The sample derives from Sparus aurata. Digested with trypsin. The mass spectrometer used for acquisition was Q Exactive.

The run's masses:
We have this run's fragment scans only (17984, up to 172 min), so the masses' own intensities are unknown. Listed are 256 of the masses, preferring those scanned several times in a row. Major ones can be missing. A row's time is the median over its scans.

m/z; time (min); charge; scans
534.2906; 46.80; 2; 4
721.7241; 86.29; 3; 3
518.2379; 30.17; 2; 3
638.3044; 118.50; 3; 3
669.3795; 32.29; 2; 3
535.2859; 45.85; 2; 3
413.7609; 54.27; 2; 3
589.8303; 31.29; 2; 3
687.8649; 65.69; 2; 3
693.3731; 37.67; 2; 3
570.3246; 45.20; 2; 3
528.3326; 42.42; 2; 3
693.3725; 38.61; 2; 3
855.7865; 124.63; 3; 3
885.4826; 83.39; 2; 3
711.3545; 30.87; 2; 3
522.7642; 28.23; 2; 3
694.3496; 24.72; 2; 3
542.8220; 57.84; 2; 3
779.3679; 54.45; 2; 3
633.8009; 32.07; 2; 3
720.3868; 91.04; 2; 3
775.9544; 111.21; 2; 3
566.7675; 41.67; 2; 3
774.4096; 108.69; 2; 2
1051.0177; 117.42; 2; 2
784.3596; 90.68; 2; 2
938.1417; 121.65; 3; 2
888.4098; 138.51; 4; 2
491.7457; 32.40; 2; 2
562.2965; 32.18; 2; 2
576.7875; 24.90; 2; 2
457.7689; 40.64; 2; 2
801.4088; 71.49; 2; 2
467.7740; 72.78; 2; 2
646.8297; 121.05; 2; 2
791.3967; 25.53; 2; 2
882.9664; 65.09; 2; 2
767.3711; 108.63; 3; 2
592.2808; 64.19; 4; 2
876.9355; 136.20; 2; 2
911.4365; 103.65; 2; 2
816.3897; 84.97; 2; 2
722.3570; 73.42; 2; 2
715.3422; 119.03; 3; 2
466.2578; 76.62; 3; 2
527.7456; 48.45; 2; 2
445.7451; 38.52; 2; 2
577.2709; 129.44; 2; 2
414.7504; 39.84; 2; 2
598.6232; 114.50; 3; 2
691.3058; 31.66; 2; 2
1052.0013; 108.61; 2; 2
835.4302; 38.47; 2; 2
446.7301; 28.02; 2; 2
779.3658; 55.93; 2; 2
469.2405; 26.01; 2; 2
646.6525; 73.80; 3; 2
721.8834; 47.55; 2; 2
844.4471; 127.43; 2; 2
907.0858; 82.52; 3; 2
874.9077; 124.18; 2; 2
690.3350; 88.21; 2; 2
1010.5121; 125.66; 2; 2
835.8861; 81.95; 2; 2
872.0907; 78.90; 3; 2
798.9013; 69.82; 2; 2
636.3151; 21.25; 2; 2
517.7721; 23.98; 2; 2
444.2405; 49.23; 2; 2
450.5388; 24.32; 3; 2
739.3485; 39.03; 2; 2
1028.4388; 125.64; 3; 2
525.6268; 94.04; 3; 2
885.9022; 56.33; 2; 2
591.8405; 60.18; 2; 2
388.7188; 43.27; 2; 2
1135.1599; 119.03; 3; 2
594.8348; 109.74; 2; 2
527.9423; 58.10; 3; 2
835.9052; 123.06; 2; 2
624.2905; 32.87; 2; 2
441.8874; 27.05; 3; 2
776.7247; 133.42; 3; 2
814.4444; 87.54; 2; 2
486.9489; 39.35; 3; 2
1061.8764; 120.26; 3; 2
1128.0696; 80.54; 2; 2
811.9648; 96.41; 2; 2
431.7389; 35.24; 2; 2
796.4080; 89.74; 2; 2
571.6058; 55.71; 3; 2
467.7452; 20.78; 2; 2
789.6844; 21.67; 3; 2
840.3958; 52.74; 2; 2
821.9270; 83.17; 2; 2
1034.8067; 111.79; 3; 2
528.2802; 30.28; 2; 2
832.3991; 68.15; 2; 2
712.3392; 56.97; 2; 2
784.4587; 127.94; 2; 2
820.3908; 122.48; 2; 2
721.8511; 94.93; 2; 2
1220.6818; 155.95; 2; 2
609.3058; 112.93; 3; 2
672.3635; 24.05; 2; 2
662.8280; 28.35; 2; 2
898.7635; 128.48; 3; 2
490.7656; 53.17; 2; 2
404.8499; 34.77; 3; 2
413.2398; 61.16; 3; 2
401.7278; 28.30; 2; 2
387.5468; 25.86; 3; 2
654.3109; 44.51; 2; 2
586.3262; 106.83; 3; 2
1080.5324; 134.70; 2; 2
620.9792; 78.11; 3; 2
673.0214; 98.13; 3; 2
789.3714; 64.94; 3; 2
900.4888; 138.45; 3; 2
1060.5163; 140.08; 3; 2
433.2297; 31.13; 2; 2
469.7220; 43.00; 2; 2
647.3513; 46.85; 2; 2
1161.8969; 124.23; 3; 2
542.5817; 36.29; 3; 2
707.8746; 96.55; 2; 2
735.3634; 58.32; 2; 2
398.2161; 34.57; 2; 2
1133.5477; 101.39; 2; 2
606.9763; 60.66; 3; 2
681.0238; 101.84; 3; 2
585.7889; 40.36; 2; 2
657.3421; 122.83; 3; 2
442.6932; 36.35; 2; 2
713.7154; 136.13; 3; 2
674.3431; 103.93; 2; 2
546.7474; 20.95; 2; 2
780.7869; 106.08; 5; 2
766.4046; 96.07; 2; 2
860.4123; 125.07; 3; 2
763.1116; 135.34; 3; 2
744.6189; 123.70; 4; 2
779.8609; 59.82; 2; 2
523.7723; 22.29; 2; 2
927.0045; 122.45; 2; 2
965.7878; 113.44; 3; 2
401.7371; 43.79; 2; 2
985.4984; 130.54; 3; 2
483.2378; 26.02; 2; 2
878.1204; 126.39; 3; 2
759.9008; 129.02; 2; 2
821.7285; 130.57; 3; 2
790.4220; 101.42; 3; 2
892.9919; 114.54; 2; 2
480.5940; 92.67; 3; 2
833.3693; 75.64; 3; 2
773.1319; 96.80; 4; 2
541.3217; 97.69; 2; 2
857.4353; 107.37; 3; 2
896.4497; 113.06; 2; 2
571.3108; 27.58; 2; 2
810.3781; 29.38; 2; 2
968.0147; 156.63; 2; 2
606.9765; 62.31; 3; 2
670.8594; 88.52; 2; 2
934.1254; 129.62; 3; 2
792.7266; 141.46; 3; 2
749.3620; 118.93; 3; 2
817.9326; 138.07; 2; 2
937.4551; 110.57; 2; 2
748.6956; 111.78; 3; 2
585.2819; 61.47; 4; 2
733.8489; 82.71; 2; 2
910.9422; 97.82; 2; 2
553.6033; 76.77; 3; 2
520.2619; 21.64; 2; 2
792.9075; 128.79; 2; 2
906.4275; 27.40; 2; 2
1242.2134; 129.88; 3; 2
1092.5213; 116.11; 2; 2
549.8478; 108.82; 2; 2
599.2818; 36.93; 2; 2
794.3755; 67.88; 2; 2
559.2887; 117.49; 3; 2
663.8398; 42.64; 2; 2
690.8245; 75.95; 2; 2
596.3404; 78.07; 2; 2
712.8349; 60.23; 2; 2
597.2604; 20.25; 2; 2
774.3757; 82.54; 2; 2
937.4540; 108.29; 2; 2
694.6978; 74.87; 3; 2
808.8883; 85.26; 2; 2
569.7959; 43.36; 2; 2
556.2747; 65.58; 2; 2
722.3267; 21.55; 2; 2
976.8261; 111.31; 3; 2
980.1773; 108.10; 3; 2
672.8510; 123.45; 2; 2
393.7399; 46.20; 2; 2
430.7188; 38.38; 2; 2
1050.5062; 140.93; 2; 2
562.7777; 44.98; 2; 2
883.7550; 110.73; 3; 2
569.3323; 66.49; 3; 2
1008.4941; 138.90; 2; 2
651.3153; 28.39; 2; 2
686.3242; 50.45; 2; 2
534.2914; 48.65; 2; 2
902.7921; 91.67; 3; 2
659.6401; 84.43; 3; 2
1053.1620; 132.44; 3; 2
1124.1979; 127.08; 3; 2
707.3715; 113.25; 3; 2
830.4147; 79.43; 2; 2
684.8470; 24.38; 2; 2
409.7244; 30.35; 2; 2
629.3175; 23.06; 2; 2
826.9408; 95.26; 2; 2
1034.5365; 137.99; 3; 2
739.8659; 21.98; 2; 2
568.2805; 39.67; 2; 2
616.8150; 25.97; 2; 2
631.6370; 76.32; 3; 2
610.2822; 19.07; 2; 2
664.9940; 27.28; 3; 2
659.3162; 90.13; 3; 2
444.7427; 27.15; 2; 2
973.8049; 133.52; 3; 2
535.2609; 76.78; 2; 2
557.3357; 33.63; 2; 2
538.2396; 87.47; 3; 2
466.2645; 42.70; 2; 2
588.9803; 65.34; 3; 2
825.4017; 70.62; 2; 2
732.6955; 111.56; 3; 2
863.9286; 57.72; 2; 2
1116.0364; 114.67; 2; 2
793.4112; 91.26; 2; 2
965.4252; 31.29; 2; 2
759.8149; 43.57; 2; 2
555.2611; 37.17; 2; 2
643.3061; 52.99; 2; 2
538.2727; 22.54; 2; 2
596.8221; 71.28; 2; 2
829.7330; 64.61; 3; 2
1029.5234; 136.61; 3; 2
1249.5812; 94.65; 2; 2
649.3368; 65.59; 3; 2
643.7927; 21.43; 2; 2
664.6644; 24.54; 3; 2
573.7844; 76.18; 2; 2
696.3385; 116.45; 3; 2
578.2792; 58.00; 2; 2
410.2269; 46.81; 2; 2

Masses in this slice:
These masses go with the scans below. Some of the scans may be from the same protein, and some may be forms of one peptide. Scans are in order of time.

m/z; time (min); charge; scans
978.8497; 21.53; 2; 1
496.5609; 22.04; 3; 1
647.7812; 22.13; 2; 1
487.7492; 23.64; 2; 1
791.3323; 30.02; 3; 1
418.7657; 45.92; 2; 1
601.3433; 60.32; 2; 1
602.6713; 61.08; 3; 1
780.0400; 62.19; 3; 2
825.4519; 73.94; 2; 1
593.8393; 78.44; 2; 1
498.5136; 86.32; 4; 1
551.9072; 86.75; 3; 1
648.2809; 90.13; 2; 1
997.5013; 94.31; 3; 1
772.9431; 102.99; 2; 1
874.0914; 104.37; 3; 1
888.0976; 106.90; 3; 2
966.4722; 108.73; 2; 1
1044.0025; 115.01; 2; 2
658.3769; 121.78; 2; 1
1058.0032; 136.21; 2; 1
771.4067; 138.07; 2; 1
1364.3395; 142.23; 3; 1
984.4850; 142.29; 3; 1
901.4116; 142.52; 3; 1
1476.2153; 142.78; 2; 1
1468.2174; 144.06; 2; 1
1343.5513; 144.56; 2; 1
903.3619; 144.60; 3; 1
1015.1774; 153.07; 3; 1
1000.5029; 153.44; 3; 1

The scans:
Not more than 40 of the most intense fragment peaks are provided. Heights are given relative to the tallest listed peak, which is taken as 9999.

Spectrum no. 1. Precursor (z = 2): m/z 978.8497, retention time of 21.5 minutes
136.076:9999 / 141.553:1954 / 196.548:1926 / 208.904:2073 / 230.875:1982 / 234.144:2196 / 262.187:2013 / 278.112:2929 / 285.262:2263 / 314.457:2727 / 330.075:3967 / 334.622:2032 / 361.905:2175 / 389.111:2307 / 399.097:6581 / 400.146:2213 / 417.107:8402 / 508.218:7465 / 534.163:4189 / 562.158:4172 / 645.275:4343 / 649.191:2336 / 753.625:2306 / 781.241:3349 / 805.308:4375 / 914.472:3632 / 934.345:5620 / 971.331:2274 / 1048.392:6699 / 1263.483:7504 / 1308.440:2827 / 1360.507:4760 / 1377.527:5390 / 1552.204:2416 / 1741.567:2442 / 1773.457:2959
Sequences that fit: {"C[Pyro-carbamidomethyl]GESYNSQNEC[Carbamidomethyl]HC[Carbamidomethyl]NSK": 0.70}
Source protein: Uridylate-specific endoribonuclease (ENDOU, A0A671TIF3), if the peptide is right
Assigned peaks:
  136.08 immonium Y
  417.11 b4
  1263.48 y10
  508.22 y4
  1048.39 y8
  399.10 b4-H2O
  934.35 y7
  1377.53 y11
  1360.51 y11-NH3
  805.31 y6
  645.28 y5
  562.16 b5-H2O
  330.08 b3
  781.24 b7
  278.11 int. YN
  389.11 a4
  234.14 y2

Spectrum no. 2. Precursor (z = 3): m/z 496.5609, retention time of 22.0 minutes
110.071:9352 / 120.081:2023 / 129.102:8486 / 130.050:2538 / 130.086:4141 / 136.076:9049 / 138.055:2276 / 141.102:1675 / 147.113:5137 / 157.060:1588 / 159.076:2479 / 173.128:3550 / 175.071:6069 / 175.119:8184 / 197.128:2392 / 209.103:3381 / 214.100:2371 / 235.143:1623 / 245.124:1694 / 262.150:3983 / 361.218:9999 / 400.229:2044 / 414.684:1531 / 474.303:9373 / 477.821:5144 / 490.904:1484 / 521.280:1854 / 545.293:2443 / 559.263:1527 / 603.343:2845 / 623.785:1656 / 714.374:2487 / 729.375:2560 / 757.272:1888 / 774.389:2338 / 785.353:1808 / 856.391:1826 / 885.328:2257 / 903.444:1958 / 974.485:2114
Sequences that fit: {"N[Deamidated]SSSHAGDQELVSR": 0.95}
Source protein: Eukaryotic translation elongation factor 1 delta a (guanine nucleotide exchange protein) (eef1da, A0A671VK19)
Assigned peaks:
  361.22 y3
  474.30 y4
  110.07 immonium H
  175.12 y1
  175.07 a2
  262.15 y2
  209.10 int. HA
  603.34 y5
  714.37 y6-NH3
  885.33 b9
  974.49 y9
  903.44 y8
  757.27 b8
  245.12 y2-NH3

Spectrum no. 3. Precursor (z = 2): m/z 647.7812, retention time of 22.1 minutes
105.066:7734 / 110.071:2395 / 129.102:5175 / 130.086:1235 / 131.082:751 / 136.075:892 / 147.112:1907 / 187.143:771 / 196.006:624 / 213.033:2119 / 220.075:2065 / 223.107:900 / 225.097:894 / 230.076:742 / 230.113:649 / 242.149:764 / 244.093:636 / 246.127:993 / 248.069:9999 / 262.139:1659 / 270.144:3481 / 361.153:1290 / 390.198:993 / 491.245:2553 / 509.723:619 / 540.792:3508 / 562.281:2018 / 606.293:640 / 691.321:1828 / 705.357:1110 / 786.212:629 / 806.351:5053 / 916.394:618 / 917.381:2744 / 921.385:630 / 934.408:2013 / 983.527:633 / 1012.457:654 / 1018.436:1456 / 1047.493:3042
Sequences that fit: {"SC[Carbamidomethyl]LQDEATQDK": 0.99}
Source protein: alpha-1,2-Mannosidase (MAN1C1, A0A671WNB0)
Assigned peaks:
  248.07 b2
  129.10 y1-H2O
  806.35 y7
  1047.49 y9
  917.38 y8-NH3
  491.25 y4
  220.08 a2
  562.28 y5
  934.41 y8
  147.11 y1
  691.32 y6
  262.14 y2
  361.15 b3
  130.09 y1-NH3
  390.20 y3
  242.15 int. LQ
  230.11 int. TQ
  244.09 int. QD
  916.39 y8-H2O

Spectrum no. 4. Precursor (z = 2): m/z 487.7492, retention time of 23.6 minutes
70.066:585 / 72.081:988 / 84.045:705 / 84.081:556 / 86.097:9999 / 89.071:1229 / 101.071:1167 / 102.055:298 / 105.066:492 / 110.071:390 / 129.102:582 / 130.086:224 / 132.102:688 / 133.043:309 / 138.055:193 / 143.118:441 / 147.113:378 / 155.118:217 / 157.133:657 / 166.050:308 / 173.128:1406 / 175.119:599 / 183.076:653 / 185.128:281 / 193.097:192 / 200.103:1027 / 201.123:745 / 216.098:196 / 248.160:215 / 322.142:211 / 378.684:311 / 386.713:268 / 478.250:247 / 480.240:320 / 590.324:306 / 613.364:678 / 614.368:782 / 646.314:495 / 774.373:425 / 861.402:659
Sequences that fit: {"LSQNRDEL": 0.95}
Source protein: Protein disulfide-isomerase A4 (PDIA4, A0A671WKI0)
Assigned peaks:
  86.10 immonium L/I
  173.13 a2
  101.07 immonium Q
  201.12 b2
  84.05 immonium E-H2O
  132.10 y1
  861.40 y7
  646.31 y5
  774.37 y6
  378.68 y6-H2O(2+)
  102.06 immonium E
  216.10 int. SQ

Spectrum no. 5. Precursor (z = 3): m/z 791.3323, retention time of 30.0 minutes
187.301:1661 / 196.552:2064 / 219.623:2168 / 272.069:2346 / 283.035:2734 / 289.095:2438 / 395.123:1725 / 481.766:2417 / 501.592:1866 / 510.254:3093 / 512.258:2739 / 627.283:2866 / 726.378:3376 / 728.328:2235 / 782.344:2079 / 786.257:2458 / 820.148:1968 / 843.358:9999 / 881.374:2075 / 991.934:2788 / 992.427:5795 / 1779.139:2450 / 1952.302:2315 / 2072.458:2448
Sequences that fit: {"QC[Carbamidomethyl]TPPVTDAC[Carbamidomethyl]DNAVDTDNHNK": 0.90}
Source protein: Plexin b2a, tandem duplicate 1 (PLXNB2, A0A671Y1Q8)
Assigned peaks:
  843.36 y7
  992.43 y18(2+) M+1
  510.25 int. PPVTD
  627.28 y5
  991.93 y18(2+)
  512.26 y4
  289.10 b2
  272.07 b2-NH3
  728.33 y6
  881.37 b8-H2O

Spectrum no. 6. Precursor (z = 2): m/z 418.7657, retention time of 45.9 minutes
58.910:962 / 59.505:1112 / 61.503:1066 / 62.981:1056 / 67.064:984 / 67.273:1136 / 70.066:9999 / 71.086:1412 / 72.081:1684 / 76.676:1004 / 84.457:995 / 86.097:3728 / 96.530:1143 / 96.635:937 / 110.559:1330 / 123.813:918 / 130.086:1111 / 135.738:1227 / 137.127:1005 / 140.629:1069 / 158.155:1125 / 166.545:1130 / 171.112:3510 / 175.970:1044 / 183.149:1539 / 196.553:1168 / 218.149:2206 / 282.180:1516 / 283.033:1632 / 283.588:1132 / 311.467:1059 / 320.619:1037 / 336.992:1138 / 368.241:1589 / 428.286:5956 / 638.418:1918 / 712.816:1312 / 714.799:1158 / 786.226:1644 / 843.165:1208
Sequences that fit: {"TPPIPLAK": 0.95}
Source protein: Protein disulfide-isomerase A4 (PDIA4, A0A671WKI0)
Assigned peaks:
  70.07 immonium P
  428.29 y4
  86.10 immonium L/I
  171.11 a2
  218.15 y2
  638.42 y6
  368.24 y7(2+)
  282.18 int. PLA
  130.09 y1-NH3

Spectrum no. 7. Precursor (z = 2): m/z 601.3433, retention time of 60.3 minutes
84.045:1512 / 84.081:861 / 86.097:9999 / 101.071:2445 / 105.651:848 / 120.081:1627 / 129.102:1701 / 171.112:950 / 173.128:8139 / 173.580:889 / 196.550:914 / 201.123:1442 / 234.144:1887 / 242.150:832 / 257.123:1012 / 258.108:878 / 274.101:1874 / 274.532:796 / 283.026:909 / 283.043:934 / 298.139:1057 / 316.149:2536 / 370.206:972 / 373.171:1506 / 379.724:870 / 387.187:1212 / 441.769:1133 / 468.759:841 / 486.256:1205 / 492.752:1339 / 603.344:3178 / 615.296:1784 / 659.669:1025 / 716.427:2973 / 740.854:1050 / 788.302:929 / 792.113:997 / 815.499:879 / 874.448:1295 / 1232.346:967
Sequences that fit: {"ISDAVIGGAALSK": 0.99}
Source protein: Thymidine phosphorylase (TYMP, A0A671W9R7)
Assigned peaks:
  86.10 immonium L/I
  173.13 a2
  603.34 y7
  716.43 y8
  316.15 b3
  234.14 y2
  274.10 int. SDA
  129.10 y1-H2O
  373.17 int. SDAV
  201.12 b2
  387.19 b4
  486.26 b5
  298.14 b3-H2O
  257.12 int. GGAA
  171.11 int. AV
  815.50 y9
  84.08 immonium K-NH3

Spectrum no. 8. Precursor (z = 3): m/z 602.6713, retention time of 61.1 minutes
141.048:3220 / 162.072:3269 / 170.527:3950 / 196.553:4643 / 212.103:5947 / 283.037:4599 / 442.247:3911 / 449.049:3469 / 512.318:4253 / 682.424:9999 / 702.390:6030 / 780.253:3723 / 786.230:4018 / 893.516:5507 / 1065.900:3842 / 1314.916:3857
Sequences that fit: {"RLLELGPNPNVAQQTR": 0.90}
Source protein: Coatomer subunit alpha (COPA, A0A671W9R9)
Assigned peaks:
  682.42 b6
  702.39 y6
  893.52 b8
  512.32 b4

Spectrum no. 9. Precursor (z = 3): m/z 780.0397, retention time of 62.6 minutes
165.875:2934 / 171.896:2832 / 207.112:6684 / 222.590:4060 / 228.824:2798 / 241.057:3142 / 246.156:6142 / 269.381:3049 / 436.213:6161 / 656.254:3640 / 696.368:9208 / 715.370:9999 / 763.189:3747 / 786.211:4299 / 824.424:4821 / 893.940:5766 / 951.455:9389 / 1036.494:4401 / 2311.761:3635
Sequences that fit: {"LGEHDIYRNEGTEQFISSSR": 0.90}
Source protein: trypsin (LOC115566653, A0A671WLF8)
Assigned peaks:
  951.46 y16(2+)
  696.37 y6
  436.21 y4
  893.94 y15(2+)
  824.42 y7
  1036.49 y9-H2O

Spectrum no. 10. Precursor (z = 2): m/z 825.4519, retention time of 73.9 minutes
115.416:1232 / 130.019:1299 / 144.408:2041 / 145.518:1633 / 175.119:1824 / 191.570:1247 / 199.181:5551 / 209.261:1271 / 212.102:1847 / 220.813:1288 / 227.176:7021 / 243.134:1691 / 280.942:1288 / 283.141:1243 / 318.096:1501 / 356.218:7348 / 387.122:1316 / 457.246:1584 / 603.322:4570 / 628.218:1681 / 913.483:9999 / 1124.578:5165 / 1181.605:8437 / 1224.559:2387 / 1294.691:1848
Sequences that fit: {"LLELGPNPNVAQQTR": 0.99}
Source protein: Coatomer subunit alpha (COPA, A0A671W9R9)
Assigned peaks:
  913.48 y8
  1181.61 y11
  356.22 b3
  227.18 b2
  199.18 a2
  1124.58 y10
  603.32 y5
  1294.69 y12
  212.10 int. PN
  175.12 y1
  243.13 int. LE
  457.25 y8(2+)

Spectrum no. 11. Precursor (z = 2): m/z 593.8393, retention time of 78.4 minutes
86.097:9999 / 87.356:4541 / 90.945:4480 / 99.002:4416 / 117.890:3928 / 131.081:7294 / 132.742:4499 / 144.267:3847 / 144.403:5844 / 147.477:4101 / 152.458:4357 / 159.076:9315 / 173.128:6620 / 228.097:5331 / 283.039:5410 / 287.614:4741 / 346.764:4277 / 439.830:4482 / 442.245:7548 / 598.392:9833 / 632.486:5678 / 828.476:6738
Sequences that fit: {"SASLTEPLAGLK": 0.90}
Source protein: Ubiquinol-cytochrome c reductase core protein 2a (LOC115576375, A0A671XZB4)
Assigned peaks:
  86.10 immonium L/I
  598.39 y6
  159.08 b2
  131.08 a2
  828.48 y8
  228.10 b3-H2O

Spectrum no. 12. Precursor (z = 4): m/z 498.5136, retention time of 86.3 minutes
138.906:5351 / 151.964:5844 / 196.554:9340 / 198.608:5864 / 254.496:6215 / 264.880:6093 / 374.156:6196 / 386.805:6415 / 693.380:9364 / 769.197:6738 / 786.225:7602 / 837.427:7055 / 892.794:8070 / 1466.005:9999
Sequences that fit: {"ILLHMDNAYNIPNLHGR": 0.60}
Source protein: Xanthine dehydrogenase/oxidase (LOC115577014, A0A671YSL1), if the peptide is right
Assigned peaks:
  693.38 y6
  837.43 b7

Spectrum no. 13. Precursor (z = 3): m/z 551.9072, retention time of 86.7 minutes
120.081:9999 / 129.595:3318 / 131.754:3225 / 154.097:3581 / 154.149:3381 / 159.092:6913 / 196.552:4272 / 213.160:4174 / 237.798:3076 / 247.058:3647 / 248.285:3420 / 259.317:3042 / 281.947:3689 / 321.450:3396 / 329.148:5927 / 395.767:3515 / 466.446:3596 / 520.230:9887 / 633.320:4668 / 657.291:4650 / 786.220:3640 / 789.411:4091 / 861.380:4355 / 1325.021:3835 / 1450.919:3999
Sequences that fit: none found

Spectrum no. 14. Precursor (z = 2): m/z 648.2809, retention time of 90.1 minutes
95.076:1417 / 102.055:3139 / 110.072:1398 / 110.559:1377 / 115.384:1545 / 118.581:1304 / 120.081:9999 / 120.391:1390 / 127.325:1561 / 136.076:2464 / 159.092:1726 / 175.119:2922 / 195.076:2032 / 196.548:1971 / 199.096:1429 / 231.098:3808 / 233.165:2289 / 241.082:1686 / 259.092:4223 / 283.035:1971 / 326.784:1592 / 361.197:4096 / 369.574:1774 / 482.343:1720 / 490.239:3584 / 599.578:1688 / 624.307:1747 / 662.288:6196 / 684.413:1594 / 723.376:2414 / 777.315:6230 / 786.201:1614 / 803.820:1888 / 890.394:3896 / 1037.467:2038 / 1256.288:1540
Sequences that fit: {"EEFLDGDEWR": 0.99}
Source protein: Calreticulin (calr3b, A0A671YW03)
Assigned peaks:
  120.08 immonium F
  777.32 y6
  662.29 y5
  259.09 b2
  361.20 y2
  890.39 y7
  231.10 a2
  490.24 y3
  102.06 a1
  175.12 y1
  1037.47 y8
  159.09 immonium W
  241.08 b2-H2O

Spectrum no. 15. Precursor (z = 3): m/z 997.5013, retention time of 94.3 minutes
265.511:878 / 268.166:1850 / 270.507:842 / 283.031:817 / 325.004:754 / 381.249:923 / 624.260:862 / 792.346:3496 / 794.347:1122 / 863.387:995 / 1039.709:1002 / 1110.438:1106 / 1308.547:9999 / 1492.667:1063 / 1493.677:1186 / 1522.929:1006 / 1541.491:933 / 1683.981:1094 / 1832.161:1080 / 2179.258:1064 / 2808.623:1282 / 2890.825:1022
Sequences that fit: {"LSKPATLNSYVQPVALPTSC[Carbamidomethyl]APAGTMC[Carbamidomethyl]R": 0.60}
Source protein: trypsin (LOC115566653, A0A671WLF8), if the peptide is right
Assigned peaks:
  1308.55 y12
  792.35 y7
  268.17 int. PVA
  1493.68 y14 M+1
  1110.44 y10
  1492.67 y14
  863.39 y8
  381.25 int. PVAL
  624.26 y5

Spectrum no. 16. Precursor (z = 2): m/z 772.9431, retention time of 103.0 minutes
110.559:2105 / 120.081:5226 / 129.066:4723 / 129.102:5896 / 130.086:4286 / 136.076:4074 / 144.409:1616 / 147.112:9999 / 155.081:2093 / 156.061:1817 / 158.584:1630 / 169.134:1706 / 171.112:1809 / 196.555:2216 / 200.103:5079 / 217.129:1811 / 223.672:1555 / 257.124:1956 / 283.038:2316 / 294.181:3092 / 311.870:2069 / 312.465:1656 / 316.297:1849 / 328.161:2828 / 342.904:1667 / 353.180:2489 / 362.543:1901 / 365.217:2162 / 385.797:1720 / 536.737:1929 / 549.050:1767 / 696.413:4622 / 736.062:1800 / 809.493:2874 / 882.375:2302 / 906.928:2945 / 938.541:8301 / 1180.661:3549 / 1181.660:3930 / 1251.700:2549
Sequences that fit: {"RLNQALLEIEAFK": 0.99}
Source protein: Maleylacetoacetate isomerase (GSTZ1, A0A671U8C5)
Assigned peaks:
  147.11 y1
  938.54 b8
  129.10 y1-H2O
  120.08 immonium F
  696.41 b6
  130.09 y1-NH3
  1181.66 b10 M+1
  1180.66 b10
  294.18 y2
  809.49 b7
  1251.70 b11
  365.22 y3

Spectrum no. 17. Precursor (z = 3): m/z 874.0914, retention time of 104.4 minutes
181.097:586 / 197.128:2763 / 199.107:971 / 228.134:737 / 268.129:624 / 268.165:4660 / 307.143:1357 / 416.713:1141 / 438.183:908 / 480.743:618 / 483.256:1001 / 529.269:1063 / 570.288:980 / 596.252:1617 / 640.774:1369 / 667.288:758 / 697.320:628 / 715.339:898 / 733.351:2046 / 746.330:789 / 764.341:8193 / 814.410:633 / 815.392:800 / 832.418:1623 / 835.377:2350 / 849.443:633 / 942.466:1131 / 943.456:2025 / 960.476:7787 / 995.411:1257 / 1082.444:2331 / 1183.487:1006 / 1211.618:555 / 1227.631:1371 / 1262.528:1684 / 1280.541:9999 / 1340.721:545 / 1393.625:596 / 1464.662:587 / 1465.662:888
Sequences that fit: {"PASLNSYVQPVALPTSC[Carbamidomethyl]APAGTMC[Carbamidomethyl]K": 0.99}
Source protein: a variant or close relative of trypsin (LOC115566653, A0A671WLF8)
Assigned peaks:
  1280.54 y12
  764.34 y7
  960.48 b9
  268.17 int. PVA
  197.13 int. PV
  835.38 y8
  1082.44 y10
  733.35 b7
  943.46 b9-NH3
  1262.53 y12-H2O
  832.42 b8
  596.25 y5
  1227.63 b12
  640.77 y12(2+)
  307.14 y2
  995.41 y9
  942.47 b9-H2O
  1183.49 y11
  483.26 b5
  570.29 b6
  199.11 int. PT
  438.18 y3
  715.34 b7-H2O
  1465.66 y14 M+1
  815.39 b8-NH3
  746.33 y7-H2O
  667.29 y6
  228.13 a3
  814.41 b8-H2O
  697.32 y13(2+)
  1393.63 y13
  1464.66 y14
  181.10 int. PT-H2O
  1340.72 b13

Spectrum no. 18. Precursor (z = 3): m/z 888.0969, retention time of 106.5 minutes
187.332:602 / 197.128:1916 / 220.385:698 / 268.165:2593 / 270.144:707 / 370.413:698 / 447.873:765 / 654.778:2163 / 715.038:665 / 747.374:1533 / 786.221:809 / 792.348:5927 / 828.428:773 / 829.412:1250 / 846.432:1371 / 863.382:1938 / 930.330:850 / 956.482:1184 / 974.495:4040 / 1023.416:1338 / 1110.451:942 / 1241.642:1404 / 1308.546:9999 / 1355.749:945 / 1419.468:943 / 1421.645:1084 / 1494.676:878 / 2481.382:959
Sequences that fit: {"PATLNSYVQPVALPTSC[Carbamidomethyl]APAGTMC[Carbamidomethyl]R": 0.90}
Source protein: trypsin (LOC115566653, A0A671WLF8)
Assigned peaks:
  1308.55 y12
  792.35 y7
  974.50 b9
  268.17 int. PVA
  654.78 y12(2+)
  863.38 y8
  197.13 int. PV
  747.37 b7
  1241.64 b12
  846.43 b8
  1023.42 y9
  829.41 b8-NH3
  956.48 b9-H2O
  1421.65 y13
  1110.45 y10
  828.43 b8-H2O
  270.14 b3

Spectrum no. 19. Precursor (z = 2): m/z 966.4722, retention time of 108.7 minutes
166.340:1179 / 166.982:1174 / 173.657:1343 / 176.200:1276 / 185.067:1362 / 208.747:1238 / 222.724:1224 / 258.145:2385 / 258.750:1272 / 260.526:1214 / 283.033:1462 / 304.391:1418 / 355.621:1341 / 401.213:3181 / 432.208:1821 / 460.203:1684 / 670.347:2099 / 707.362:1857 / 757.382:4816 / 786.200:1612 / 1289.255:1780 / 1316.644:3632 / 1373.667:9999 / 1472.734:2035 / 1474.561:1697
Sequences that fit: {"SDSGLVGPFSLDSPATPER": 0.90}
Source protein: Xanthine dehydrogenase/oxidase (LOC115577014, A0A671YSL1)
Assigned peaks:
  1373.67 y13
  757.38 y7
  1316.64 y12
  401.21 y3
  258.15 int. SGL
  670.35 y6
  1472.73 y14
  432.21 a5
  460.20 b5

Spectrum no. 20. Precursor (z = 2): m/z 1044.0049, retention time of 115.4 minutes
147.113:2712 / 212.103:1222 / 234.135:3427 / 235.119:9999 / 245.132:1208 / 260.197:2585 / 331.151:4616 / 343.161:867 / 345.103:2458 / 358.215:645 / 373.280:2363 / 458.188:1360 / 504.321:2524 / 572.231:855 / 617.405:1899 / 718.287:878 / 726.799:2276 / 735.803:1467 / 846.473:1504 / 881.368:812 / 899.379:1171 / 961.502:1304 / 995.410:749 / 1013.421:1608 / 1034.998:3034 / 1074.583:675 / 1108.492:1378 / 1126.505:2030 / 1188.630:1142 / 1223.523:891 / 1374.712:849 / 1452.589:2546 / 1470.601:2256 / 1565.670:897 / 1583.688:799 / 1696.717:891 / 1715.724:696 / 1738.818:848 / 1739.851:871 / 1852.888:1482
Sequences that fit: {"HPNYNSWNIDNDIMLIK": 0.99}
Source protein: trypsin (LOC115566653, A0A671WLF8)
Assigned peaks:
  235.12 b2
  331.15 b3-H2O
  1035.00 parent-H2O(2+)
  147.11 y1
  260.20 y2
  1452.59 b12-H2O
  504.32 y4
  345.10 int. DND
  373.28 y3
  726.80 b12-H2O(2+)
  1470.60 b12
  1126.51 b9
  617.41 y5
  1013.42 b8
  846.47 y7
  1852.89 y15
  735.80 b12(2+)
  1108.49 b9-H2O
  458.19 int. IDND
  961.50 y8
  212.10 int. PN
  245.13 int. IM
  899.38 b7
  1188.63 y10
  1565.67 b13-H2O
  1223.52 b10-H2O
  1696.72 b14-H2O
  343.16 int. NID
  1374.71 y11
  881.37 b7-H2O
  1583.69 b13
  995.41 b8-H2O
  1074.58 y9
  358.22 int. IML

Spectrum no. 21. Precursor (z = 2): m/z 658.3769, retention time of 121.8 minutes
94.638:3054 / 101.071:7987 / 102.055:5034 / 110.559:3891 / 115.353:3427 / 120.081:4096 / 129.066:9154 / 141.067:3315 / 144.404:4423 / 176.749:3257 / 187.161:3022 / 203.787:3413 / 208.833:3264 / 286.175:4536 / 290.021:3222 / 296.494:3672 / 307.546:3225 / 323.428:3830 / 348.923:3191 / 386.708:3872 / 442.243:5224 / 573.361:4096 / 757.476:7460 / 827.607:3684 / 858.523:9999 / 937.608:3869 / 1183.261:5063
Sequences that fit: {"GAESLTALVLDVK": 0.90}
Source protein: Thymidine phosphorylase (TYMP, A0A671W9R7)
Assigned peaks:
  858.52 y8
  129.07 b2
  101.07 a2
  757.48 y7
  102.06 immonium E
  286.18 int. LTA
  573.36 y5

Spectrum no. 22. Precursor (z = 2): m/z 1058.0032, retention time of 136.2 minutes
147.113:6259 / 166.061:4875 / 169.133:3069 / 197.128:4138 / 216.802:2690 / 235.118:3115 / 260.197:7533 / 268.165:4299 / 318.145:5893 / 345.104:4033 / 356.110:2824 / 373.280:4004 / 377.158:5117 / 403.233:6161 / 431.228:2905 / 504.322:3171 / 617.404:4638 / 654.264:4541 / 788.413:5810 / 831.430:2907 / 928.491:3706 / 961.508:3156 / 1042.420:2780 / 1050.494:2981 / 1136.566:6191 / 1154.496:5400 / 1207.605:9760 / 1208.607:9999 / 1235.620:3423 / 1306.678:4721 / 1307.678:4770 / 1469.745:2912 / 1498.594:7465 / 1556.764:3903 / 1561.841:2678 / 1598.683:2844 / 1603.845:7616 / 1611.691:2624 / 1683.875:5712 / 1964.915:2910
Compared with scan 20, this peptide measures about 28.00 Da heavier. Shared peaks include scan 20's y1, y2, y3, y4, y5 and y8. Moved by the same mass: that scan's b9 to 1154.50, b12 to 1498.59, b13 to 1611.69.
Sequences that fit: {"[Formyl]-HPNYNSWNIDNDIMLIK": 0.80}
Source protein: trypsin (LOC115566653, A0A671WLF8), if the peptide is right
Assigned peaks:
  260.20 y2
  1498.59 b12
  147.11 y1
  1154.50 b9
  377.16 b3
  166.06 b1
  617.40 y5
  654.26 b5
  345.10 int. DND
  373.28 y3
  504.32 y4
  961.51 y8
  235.12 a2
  1611.69 b13

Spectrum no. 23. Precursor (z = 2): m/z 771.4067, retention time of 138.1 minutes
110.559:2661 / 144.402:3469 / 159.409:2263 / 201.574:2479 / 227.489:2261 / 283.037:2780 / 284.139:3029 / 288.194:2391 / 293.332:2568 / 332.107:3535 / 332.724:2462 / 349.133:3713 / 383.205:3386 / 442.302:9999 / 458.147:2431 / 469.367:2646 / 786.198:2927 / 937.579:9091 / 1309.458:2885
Sequences that fit: {"TDDC[Carbamidomethyl]LPWVLPVVK": 0.90}
Source protein: Aspartate aminotransferase (GOT1, A0A671WT87)
Assigned peaks:
  442.30 y4
  937.58 y8
  332.11 b3
  383.21 int. PWV

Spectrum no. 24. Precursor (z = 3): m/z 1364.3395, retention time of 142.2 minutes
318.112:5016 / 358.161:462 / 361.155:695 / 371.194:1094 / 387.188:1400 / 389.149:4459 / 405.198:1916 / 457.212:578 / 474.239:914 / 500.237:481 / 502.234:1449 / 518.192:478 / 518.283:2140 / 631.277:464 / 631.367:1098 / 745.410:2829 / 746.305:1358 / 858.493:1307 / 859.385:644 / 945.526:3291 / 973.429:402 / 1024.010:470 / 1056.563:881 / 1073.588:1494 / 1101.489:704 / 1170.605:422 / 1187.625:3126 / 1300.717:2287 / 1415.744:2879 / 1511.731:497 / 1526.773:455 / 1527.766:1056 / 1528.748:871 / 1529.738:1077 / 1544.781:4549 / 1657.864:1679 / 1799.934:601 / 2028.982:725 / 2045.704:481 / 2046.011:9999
Sequences that fit: none found

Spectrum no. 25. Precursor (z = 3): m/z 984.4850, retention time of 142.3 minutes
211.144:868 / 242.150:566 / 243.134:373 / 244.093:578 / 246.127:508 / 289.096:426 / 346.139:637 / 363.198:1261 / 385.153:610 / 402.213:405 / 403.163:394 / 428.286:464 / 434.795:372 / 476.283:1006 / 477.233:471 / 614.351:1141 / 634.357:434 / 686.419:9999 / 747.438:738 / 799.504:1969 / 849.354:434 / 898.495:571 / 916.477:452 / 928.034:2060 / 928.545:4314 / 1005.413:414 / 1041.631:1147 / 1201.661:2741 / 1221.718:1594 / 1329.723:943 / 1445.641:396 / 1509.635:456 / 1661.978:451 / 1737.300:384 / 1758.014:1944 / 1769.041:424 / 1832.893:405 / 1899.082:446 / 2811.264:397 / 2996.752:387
Sequences that fit: {"VSGWGNTM[Oxidation]SSVSGDQLQC[Carbamidomethyl]LEIPILSTR": 0.90}
Source protein: trypsin (LOC115566653, A0A671WLF8)
Assigned peaks:
  686.42 y6
  928.55 y8
  1201.66 y10
  799.50 y7
  363.20 y3
  1041.63 y9
  476.28 y4
  1329.72 y11
  211.14 int. IP
  385.15 int. C[Carbamidomethyl]LE-H2O
  244.09 int. DQ
  242.15 int. QL
  1509.64 b15
  849.35 b8
  289.10 int. QC[Carbamidomethyl]
  1005.41 b10-H2O
  403.16 int. C[Carbamidomethyl]LE
  243.13 int. LE

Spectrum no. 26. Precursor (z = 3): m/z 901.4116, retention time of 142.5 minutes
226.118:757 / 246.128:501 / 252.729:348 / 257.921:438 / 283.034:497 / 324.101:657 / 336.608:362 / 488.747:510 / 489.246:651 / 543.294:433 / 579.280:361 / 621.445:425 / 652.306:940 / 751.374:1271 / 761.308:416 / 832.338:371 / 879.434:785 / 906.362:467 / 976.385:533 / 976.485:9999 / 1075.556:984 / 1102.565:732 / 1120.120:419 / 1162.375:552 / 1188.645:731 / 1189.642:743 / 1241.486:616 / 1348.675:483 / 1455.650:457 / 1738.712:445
Sequences that fit: {"YC[Carbamidomethyl]VGDEISMADIC[Carbamidomethyl]LVPQVYNAER": 0.90}
Source protein: Maleylacetoacetate isomerase (GSTZ1, A0A671U8C5)
Assigned peaks:
  976.49 y8
  751.37 y6
  1075.56 y9
  652.31 y5
  879.43 y7
  226.12 int. PQ
  1189.64 y10 M+1
  1188.65 y10
  324.10 b2
  489.25 y4
  1241.49 b11
  488.75 y8(2+)
  1348.68 y11
  906.36 b8-H2O

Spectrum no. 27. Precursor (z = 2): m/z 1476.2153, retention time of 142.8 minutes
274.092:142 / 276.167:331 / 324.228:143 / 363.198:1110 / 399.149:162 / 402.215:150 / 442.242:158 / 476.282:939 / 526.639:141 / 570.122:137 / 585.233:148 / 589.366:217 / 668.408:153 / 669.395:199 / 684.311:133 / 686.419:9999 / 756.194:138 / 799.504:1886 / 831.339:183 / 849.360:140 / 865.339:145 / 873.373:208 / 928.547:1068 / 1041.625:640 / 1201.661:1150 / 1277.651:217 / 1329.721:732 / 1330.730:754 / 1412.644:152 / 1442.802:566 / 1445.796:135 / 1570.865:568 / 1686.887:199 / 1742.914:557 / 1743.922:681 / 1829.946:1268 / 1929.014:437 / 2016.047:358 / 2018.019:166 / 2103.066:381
The same neutral mass as scan 25, at another charge and at about the same time. Shared peaks include scan 25's y3, y4, y6, y7, y8, y9, y10 and y11.
Sequences that fit: {"VSGWGNTM[Oxidation]SSVSGDQLQC[Carbamidomethyl]LEIPILSTR": 0.99}
Source protein: trypsin (LOC115566653, A0A671WLF8)
Assigned peaks:
  686.42 y6
  799.50 y7
  1829.95 y16
  1201.66 y10
  363.20 y3
  928.55 y8
  476.28 y4
  1330.73 y11 M+1
  1329.72 y11
  1743.92 y15 M+1
  1041.63 y9
  1570.87 y13
  1442.80 y12
  1742.91 y15
  1929.01 y17
  2103.07 y19
  2016.05 y18
  276.17 y2
  589.37 y5
  669.40 y6-NH3
  831.34 b8-H2O
  668.41 y6-H2O
  324.23 int. IPI
  849.36 b8
  684.31 b7-H2O

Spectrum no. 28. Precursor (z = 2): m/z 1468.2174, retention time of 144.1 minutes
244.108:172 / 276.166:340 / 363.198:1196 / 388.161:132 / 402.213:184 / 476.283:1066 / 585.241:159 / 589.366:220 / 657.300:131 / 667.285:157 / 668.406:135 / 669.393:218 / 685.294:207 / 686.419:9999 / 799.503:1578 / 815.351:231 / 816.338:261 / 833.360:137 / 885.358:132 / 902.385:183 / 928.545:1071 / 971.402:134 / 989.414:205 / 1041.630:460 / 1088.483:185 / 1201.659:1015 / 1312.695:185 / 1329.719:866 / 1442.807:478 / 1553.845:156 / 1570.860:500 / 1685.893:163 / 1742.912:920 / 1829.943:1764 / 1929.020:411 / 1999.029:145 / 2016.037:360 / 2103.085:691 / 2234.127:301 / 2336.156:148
Relative to scan 27, this peptide measures about 16.00 Da lighter. Shared peaks include scan 27's y11, y12, y13, y15, y16, y17, y18 and y19. Shifted by that mass: scan 27's b8 to 833.36.
Sequences that fit: {"VSGWGNTMSSVSGDQLQC[Carbamidomethyl]LEIPILSTR": 0.99}
Source protein: trypsin (LOC115566653, A0A671WLF8)
Assigned peaks:
  686.42 y6
  1829.94 y16
  799.50 y7
  363.20 y3
  928.55 y8
  476.28 y4
  1201.66 y10
  1742.91 y15
  1329.72 y11
  2103.09 y19
  1570.86 y13
  1442.81 y12
  1041.63 y9
  1929.02 y17
  2016.04 y18
  276.17 y2
  2234.13 y20
  816.34 b8-NH3
  815.35 b8-H2O
  589.37 y5
  669.39 y6-NH3
  685.29 b7-NH3
  989.41 b10-H2O
  1312.70 y11-NH3
  1088.48 b11-H2O
  902.39 b9-H2O
  244.11 int. GW
  1685.89 y14
  1553.85 y13-NH3
  1999.03 y18-NH3
  833.36 b8
  668.41 y6-H2O
  388.16 int. SGWG

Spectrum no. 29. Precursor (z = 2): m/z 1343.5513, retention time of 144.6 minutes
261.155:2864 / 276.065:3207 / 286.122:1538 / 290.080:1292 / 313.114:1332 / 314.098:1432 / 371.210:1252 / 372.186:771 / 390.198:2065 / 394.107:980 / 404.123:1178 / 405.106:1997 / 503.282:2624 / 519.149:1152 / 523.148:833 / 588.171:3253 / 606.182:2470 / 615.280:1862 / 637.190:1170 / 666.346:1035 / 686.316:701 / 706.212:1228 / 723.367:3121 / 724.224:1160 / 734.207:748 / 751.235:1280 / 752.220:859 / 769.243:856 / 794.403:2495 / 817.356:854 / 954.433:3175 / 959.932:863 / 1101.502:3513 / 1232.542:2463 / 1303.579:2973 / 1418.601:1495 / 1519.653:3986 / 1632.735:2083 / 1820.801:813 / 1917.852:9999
Sequences that fit: {"DC[Carbamidomethyl]ENSYPGMITDAMFC[Carbamidomethyl]AGYLEGGK": 0.99}
Source protein: trypsin (LOC115566653, A0A671WLF8)
Assigned peaks:
  1917.85 y18
  1519.65 y14
  1101.50 y10
  588.17 b5-H2O
  276.07 b2
  954.43 y9
  723.37 y7
  1303.58 y12
  261.16 y3
  503.28 y5
  794.40 y8
  606.18 b5
  1232.54 y11
  1632.74 y15
  390.20 y4
  405.11 b3
  615.28 int. PGMITD
  286.12 int. PGM
  1418.60 y13
  290.08 int. C[Carbamidomethyl]E
  751.24 b6-H2O
  404.12 int. C[Carbamidomethyl]EN
  519.15 b4
  666.35 y6
  752.22 b6-NH3
  769.24 b6
  1820.80 y17
  372.19 y4-H2O

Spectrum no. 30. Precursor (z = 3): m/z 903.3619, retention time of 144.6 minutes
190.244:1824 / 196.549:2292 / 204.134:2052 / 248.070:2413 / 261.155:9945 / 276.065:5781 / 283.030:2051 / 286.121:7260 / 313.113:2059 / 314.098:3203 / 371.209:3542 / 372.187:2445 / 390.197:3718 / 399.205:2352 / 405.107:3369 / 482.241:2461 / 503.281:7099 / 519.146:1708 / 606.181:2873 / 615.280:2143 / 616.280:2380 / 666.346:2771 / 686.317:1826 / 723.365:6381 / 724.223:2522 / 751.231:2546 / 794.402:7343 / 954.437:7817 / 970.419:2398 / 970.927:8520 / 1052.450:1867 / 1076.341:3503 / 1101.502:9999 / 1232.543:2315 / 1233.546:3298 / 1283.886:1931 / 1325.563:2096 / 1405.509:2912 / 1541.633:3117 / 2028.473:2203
Compared with scan 29, the neutral mass is about 21.98 Da heavier. Recurring here: scan 29's y4, y5, y6, y7, y8, y9, y10 and y11. Moved by the same mass: scan 29's y14 to 1541.63.
Sequences that fit: {"DC[Carbamidomethyl]ENSYPGMITDAMFC[Carbamidomethyl]AGYLEGGK plus a sodium ion in place of a proton (+21.982 Da), site not determined": 0.90}
Source protein: trypsin (LOC115566653, A0A671WLF8)
Assigned peaks:
  1101.50 y10
  261.16 y3
  954.44 y9
  794.40 y8
  286.12 int. PGM
  503.28 y5
  723.37 y7
  276.07 b2
  390.20 y4
  405.11 b3
  1233.55 y11 M+1
  1541.63 y14
  1405.51 b12
  606.18 b5
  666.35 y6
  751.23 b6-H2O
  372.19 y4-H2O
  248.07 a2
  970.42 y18(2+)
  399.21 int. PGMI
  1232.54 y11
  204.13 y2
  519.15 b4

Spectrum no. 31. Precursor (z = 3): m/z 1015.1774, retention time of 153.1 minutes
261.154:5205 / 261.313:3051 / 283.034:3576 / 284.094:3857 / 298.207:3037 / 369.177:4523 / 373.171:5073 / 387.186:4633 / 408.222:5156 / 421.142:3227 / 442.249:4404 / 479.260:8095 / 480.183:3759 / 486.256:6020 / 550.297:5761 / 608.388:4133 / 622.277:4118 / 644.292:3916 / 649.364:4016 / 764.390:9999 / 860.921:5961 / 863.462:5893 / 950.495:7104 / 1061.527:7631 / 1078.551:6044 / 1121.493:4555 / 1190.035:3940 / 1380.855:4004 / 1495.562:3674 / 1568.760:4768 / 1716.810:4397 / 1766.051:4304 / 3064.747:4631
Sequences that fit: {"VGTDILEEEITKFEDFVQSVDVAAFNK": 0.90}
Source protein: Eukaryotic translation elongation factor 1 delta a (guanine nucleotide exchange protein) (eef1da, A0A671VK19)
Assigned peaks:
  764.39 y7
  479.26 y4
  1061.53 y10-NH3
  950.50 y9
  1078.55 y10
  486.26 b5
  863.46 y8
  550.30 y5
  261.15 y2
  408.22 y3
  373.17 b4
  1568.76 y14
  387.19 int. GTDI
  649.36 y6

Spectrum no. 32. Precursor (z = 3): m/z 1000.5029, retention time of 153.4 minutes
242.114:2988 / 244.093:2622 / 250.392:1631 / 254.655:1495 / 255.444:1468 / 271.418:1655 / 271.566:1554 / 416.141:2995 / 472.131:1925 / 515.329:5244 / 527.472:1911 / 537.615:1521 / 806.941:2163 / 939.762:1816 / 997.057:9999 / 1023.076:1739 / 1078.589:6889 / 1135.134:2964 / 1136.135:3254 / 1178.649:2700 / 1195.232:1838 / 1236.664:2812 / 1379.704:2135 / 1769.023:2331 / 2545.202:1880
Sequences that fit: {"[Acetyl]-AGADGDDSLYPIAVLIDELRNEDVQLR": 0.90}
Source protein: Protein phosphatase 2, regulatory subunit A, beta b (PPP2R1B, A0A671WJ40)
Assigned peaks:
  997.06 y17(2+)
  1078.59 y18(2+)
  515.33 y4
  242.11 b3
  1135.13 y19(2+)
  1178.65 y20(2+)
  244.09 int. NE
  806.94 y13(2+)
  1379.70 y24(2+)

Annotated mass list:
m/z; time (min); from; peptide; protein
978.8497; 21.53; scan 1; C[Pyro-carbamidomethyl]GESYNSQNEC[Carbamidomethyl]HC[Carbamidomethyl]NSK (uncertain); ENDOU, if the peptide is right
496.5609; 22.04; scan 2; N[Deamidated]SSSHAGDQELVSR; eef1da
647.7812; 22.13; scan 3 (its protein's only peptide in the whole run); SC[Carbamidomethyl]LQDEATQDK; MAN1C1 (rests on one peptide)
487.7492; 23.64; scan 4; LSQNRDEL; PDIA4
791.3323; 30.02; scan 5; QC[Carbamidomethyl]TPPVTDAC[Carbamidomethyl]DNAVDTDNHNK; PLXNB2
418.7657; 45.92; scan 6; TPPIPLAK; PDIA4
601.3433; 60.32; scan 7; ISDAVIGGAALSK; TYMP
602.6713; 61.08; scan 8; RLLELGPNPNVAQQTR; COPA
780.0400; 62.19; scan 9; LGEHDIYRNEGTEQFISSSR; trypsin (A0A671WLF8)
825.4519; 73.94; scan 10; LLELGPNPNVAQQTR; COPA
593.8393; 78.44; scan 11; SASLTEPLAGLK; Ubiquinol-cytochrome c reductase core protein 2a (A0A671XZB4)
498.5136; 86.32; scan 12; ILLHMDNAYNIPNLHGR (uncertain); Xanthine dehydrogenase/oxidase (A0A671YSL1), if the peptide is right
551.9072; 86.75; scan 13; unknown; -
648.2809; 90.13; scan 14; EEFLDGDEWR; calr3b
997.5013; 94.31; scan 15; LSKPATLNSYVQPVALPTSC[Carbamidomethyl]APAGTMC[Carbamidomethyl]R (uncertain); trypsin (A0A671WLF8), if the peptide is right
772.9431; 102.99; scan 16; RLNQALLEIEAFK; GSTZ1
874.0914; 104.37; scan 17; PASLNSYVQPVALPTSC[Carbamidomethyl]APAGTMC[Carbamidomethyl]K; a variant or close relative of trypsin (A0A671WLF8)
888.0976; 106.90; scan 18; PATLNSYVQPVALPTSC[Carbamidomethyl]APAGTMC[Carbamidomethyl]R; trypsin (A0A671WLF8)
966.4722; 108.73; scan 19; SDSGLVGPFSLDSPATPER; Xanthine dehydrogenase/oxidase (A0A671YSL1)
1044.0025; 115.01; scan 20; HPNYNSWNIDNDIMLIK; trypsin (A0A671WLF8)
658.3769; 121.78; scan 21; GAESLTALVLDVK; TYMP
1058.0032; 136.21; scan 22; [Formyl]-HPNYNSWNIDNDIMLIK (uncertain); trypsin (A0A671WLF8), if the peptide is right
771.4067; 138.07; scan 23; TDDC[Carbamidomethyl]LPWVLPVVK; GOT1
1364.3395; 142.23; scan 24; unknown; -
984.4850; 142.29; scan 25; VSGWGNTM[Oxidation]SSVSGDQLQC[Carbamidomethyl]LEIPILSTR; trypsin (A0A671WLF8)
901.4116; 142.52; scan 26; YC[Carbamidomethyl]VGDEISMADIC[Carbamidomethyl]LVPQVYNAER; GSTZ1
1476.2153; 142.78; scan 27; VSGWGNTM[Oxidation]SSVSGDQLQC[Carbamidomethyl]LEIPILSTR; trypsin (A0A671WLF8)
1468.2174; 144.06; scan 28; VSGWGNTMSSVSGDQLQC[Carbamidomethyl]LEIPILSTR; trypsin (A0A671WLF8)
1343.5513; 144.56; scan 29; DC[Carbamidomethyl]ENSYPGMITDAMFC[Carbamidomethyl]AGYLEGGK; trypsin (A0A671WLF8)
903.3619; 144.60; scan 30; DC[Carbamidomethyl]ENSYPGMITDAMFC[Carbamidomethyl]AGYLEGGK with a sodium ion in place of a proton (+21.982 Da); the site is not settled; trypsin (A0A671WLF8)
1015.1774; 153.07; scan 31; VGTDILEEEITKFEDFVQSVDVAAFNK; eef1da
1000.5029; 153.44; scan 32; [Acetyl]-AGADGDDSLYPIAVLIDELRNEDVQLR; PPP2R1B

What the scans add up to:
- Scans 2 and 31: 2 peptides of Eukaryotic translation elongation factor 1 delta a (guanine nucleotide exchange protein) (eef1da, A0A671VK19). These scans cover residues 257-270 and 429-455 of its 456 residues.
- Scans 4 and 6: 2 peptides of Protein disulfide-isomerase A4 (PDIA4, A0A671WKI0). These scans cover residues 222-229 and 633-640 of its 640 residues.
- Scans 7 and 21: 2 peptides of Thymidine phosphorylase (TYMP, A0A671W9R7). These scans cover residues 247-259 and 354-366 of its 505 residues.
- Scans 8 and 10: 2 peptides of Coatomer subunit alpha (COPA, A0A671W9R9). These scans cover residues 1125-1140 of its 1222 residues.
- Scans 9, 17, 18, 20, 25, 27, 28, 29 and 30: 6 peptides of trypsin (LOC115566653, A0A671WLF8) or of its close relatives. Scans 15 and 22 may belong here too.
- Scans 16 and 26: 2 peptides of Maleylacetoacetate isomerase (GSTZ1, A0A671U8C5). These scans cover residues 153-175 and 188-200 of its 216 residues.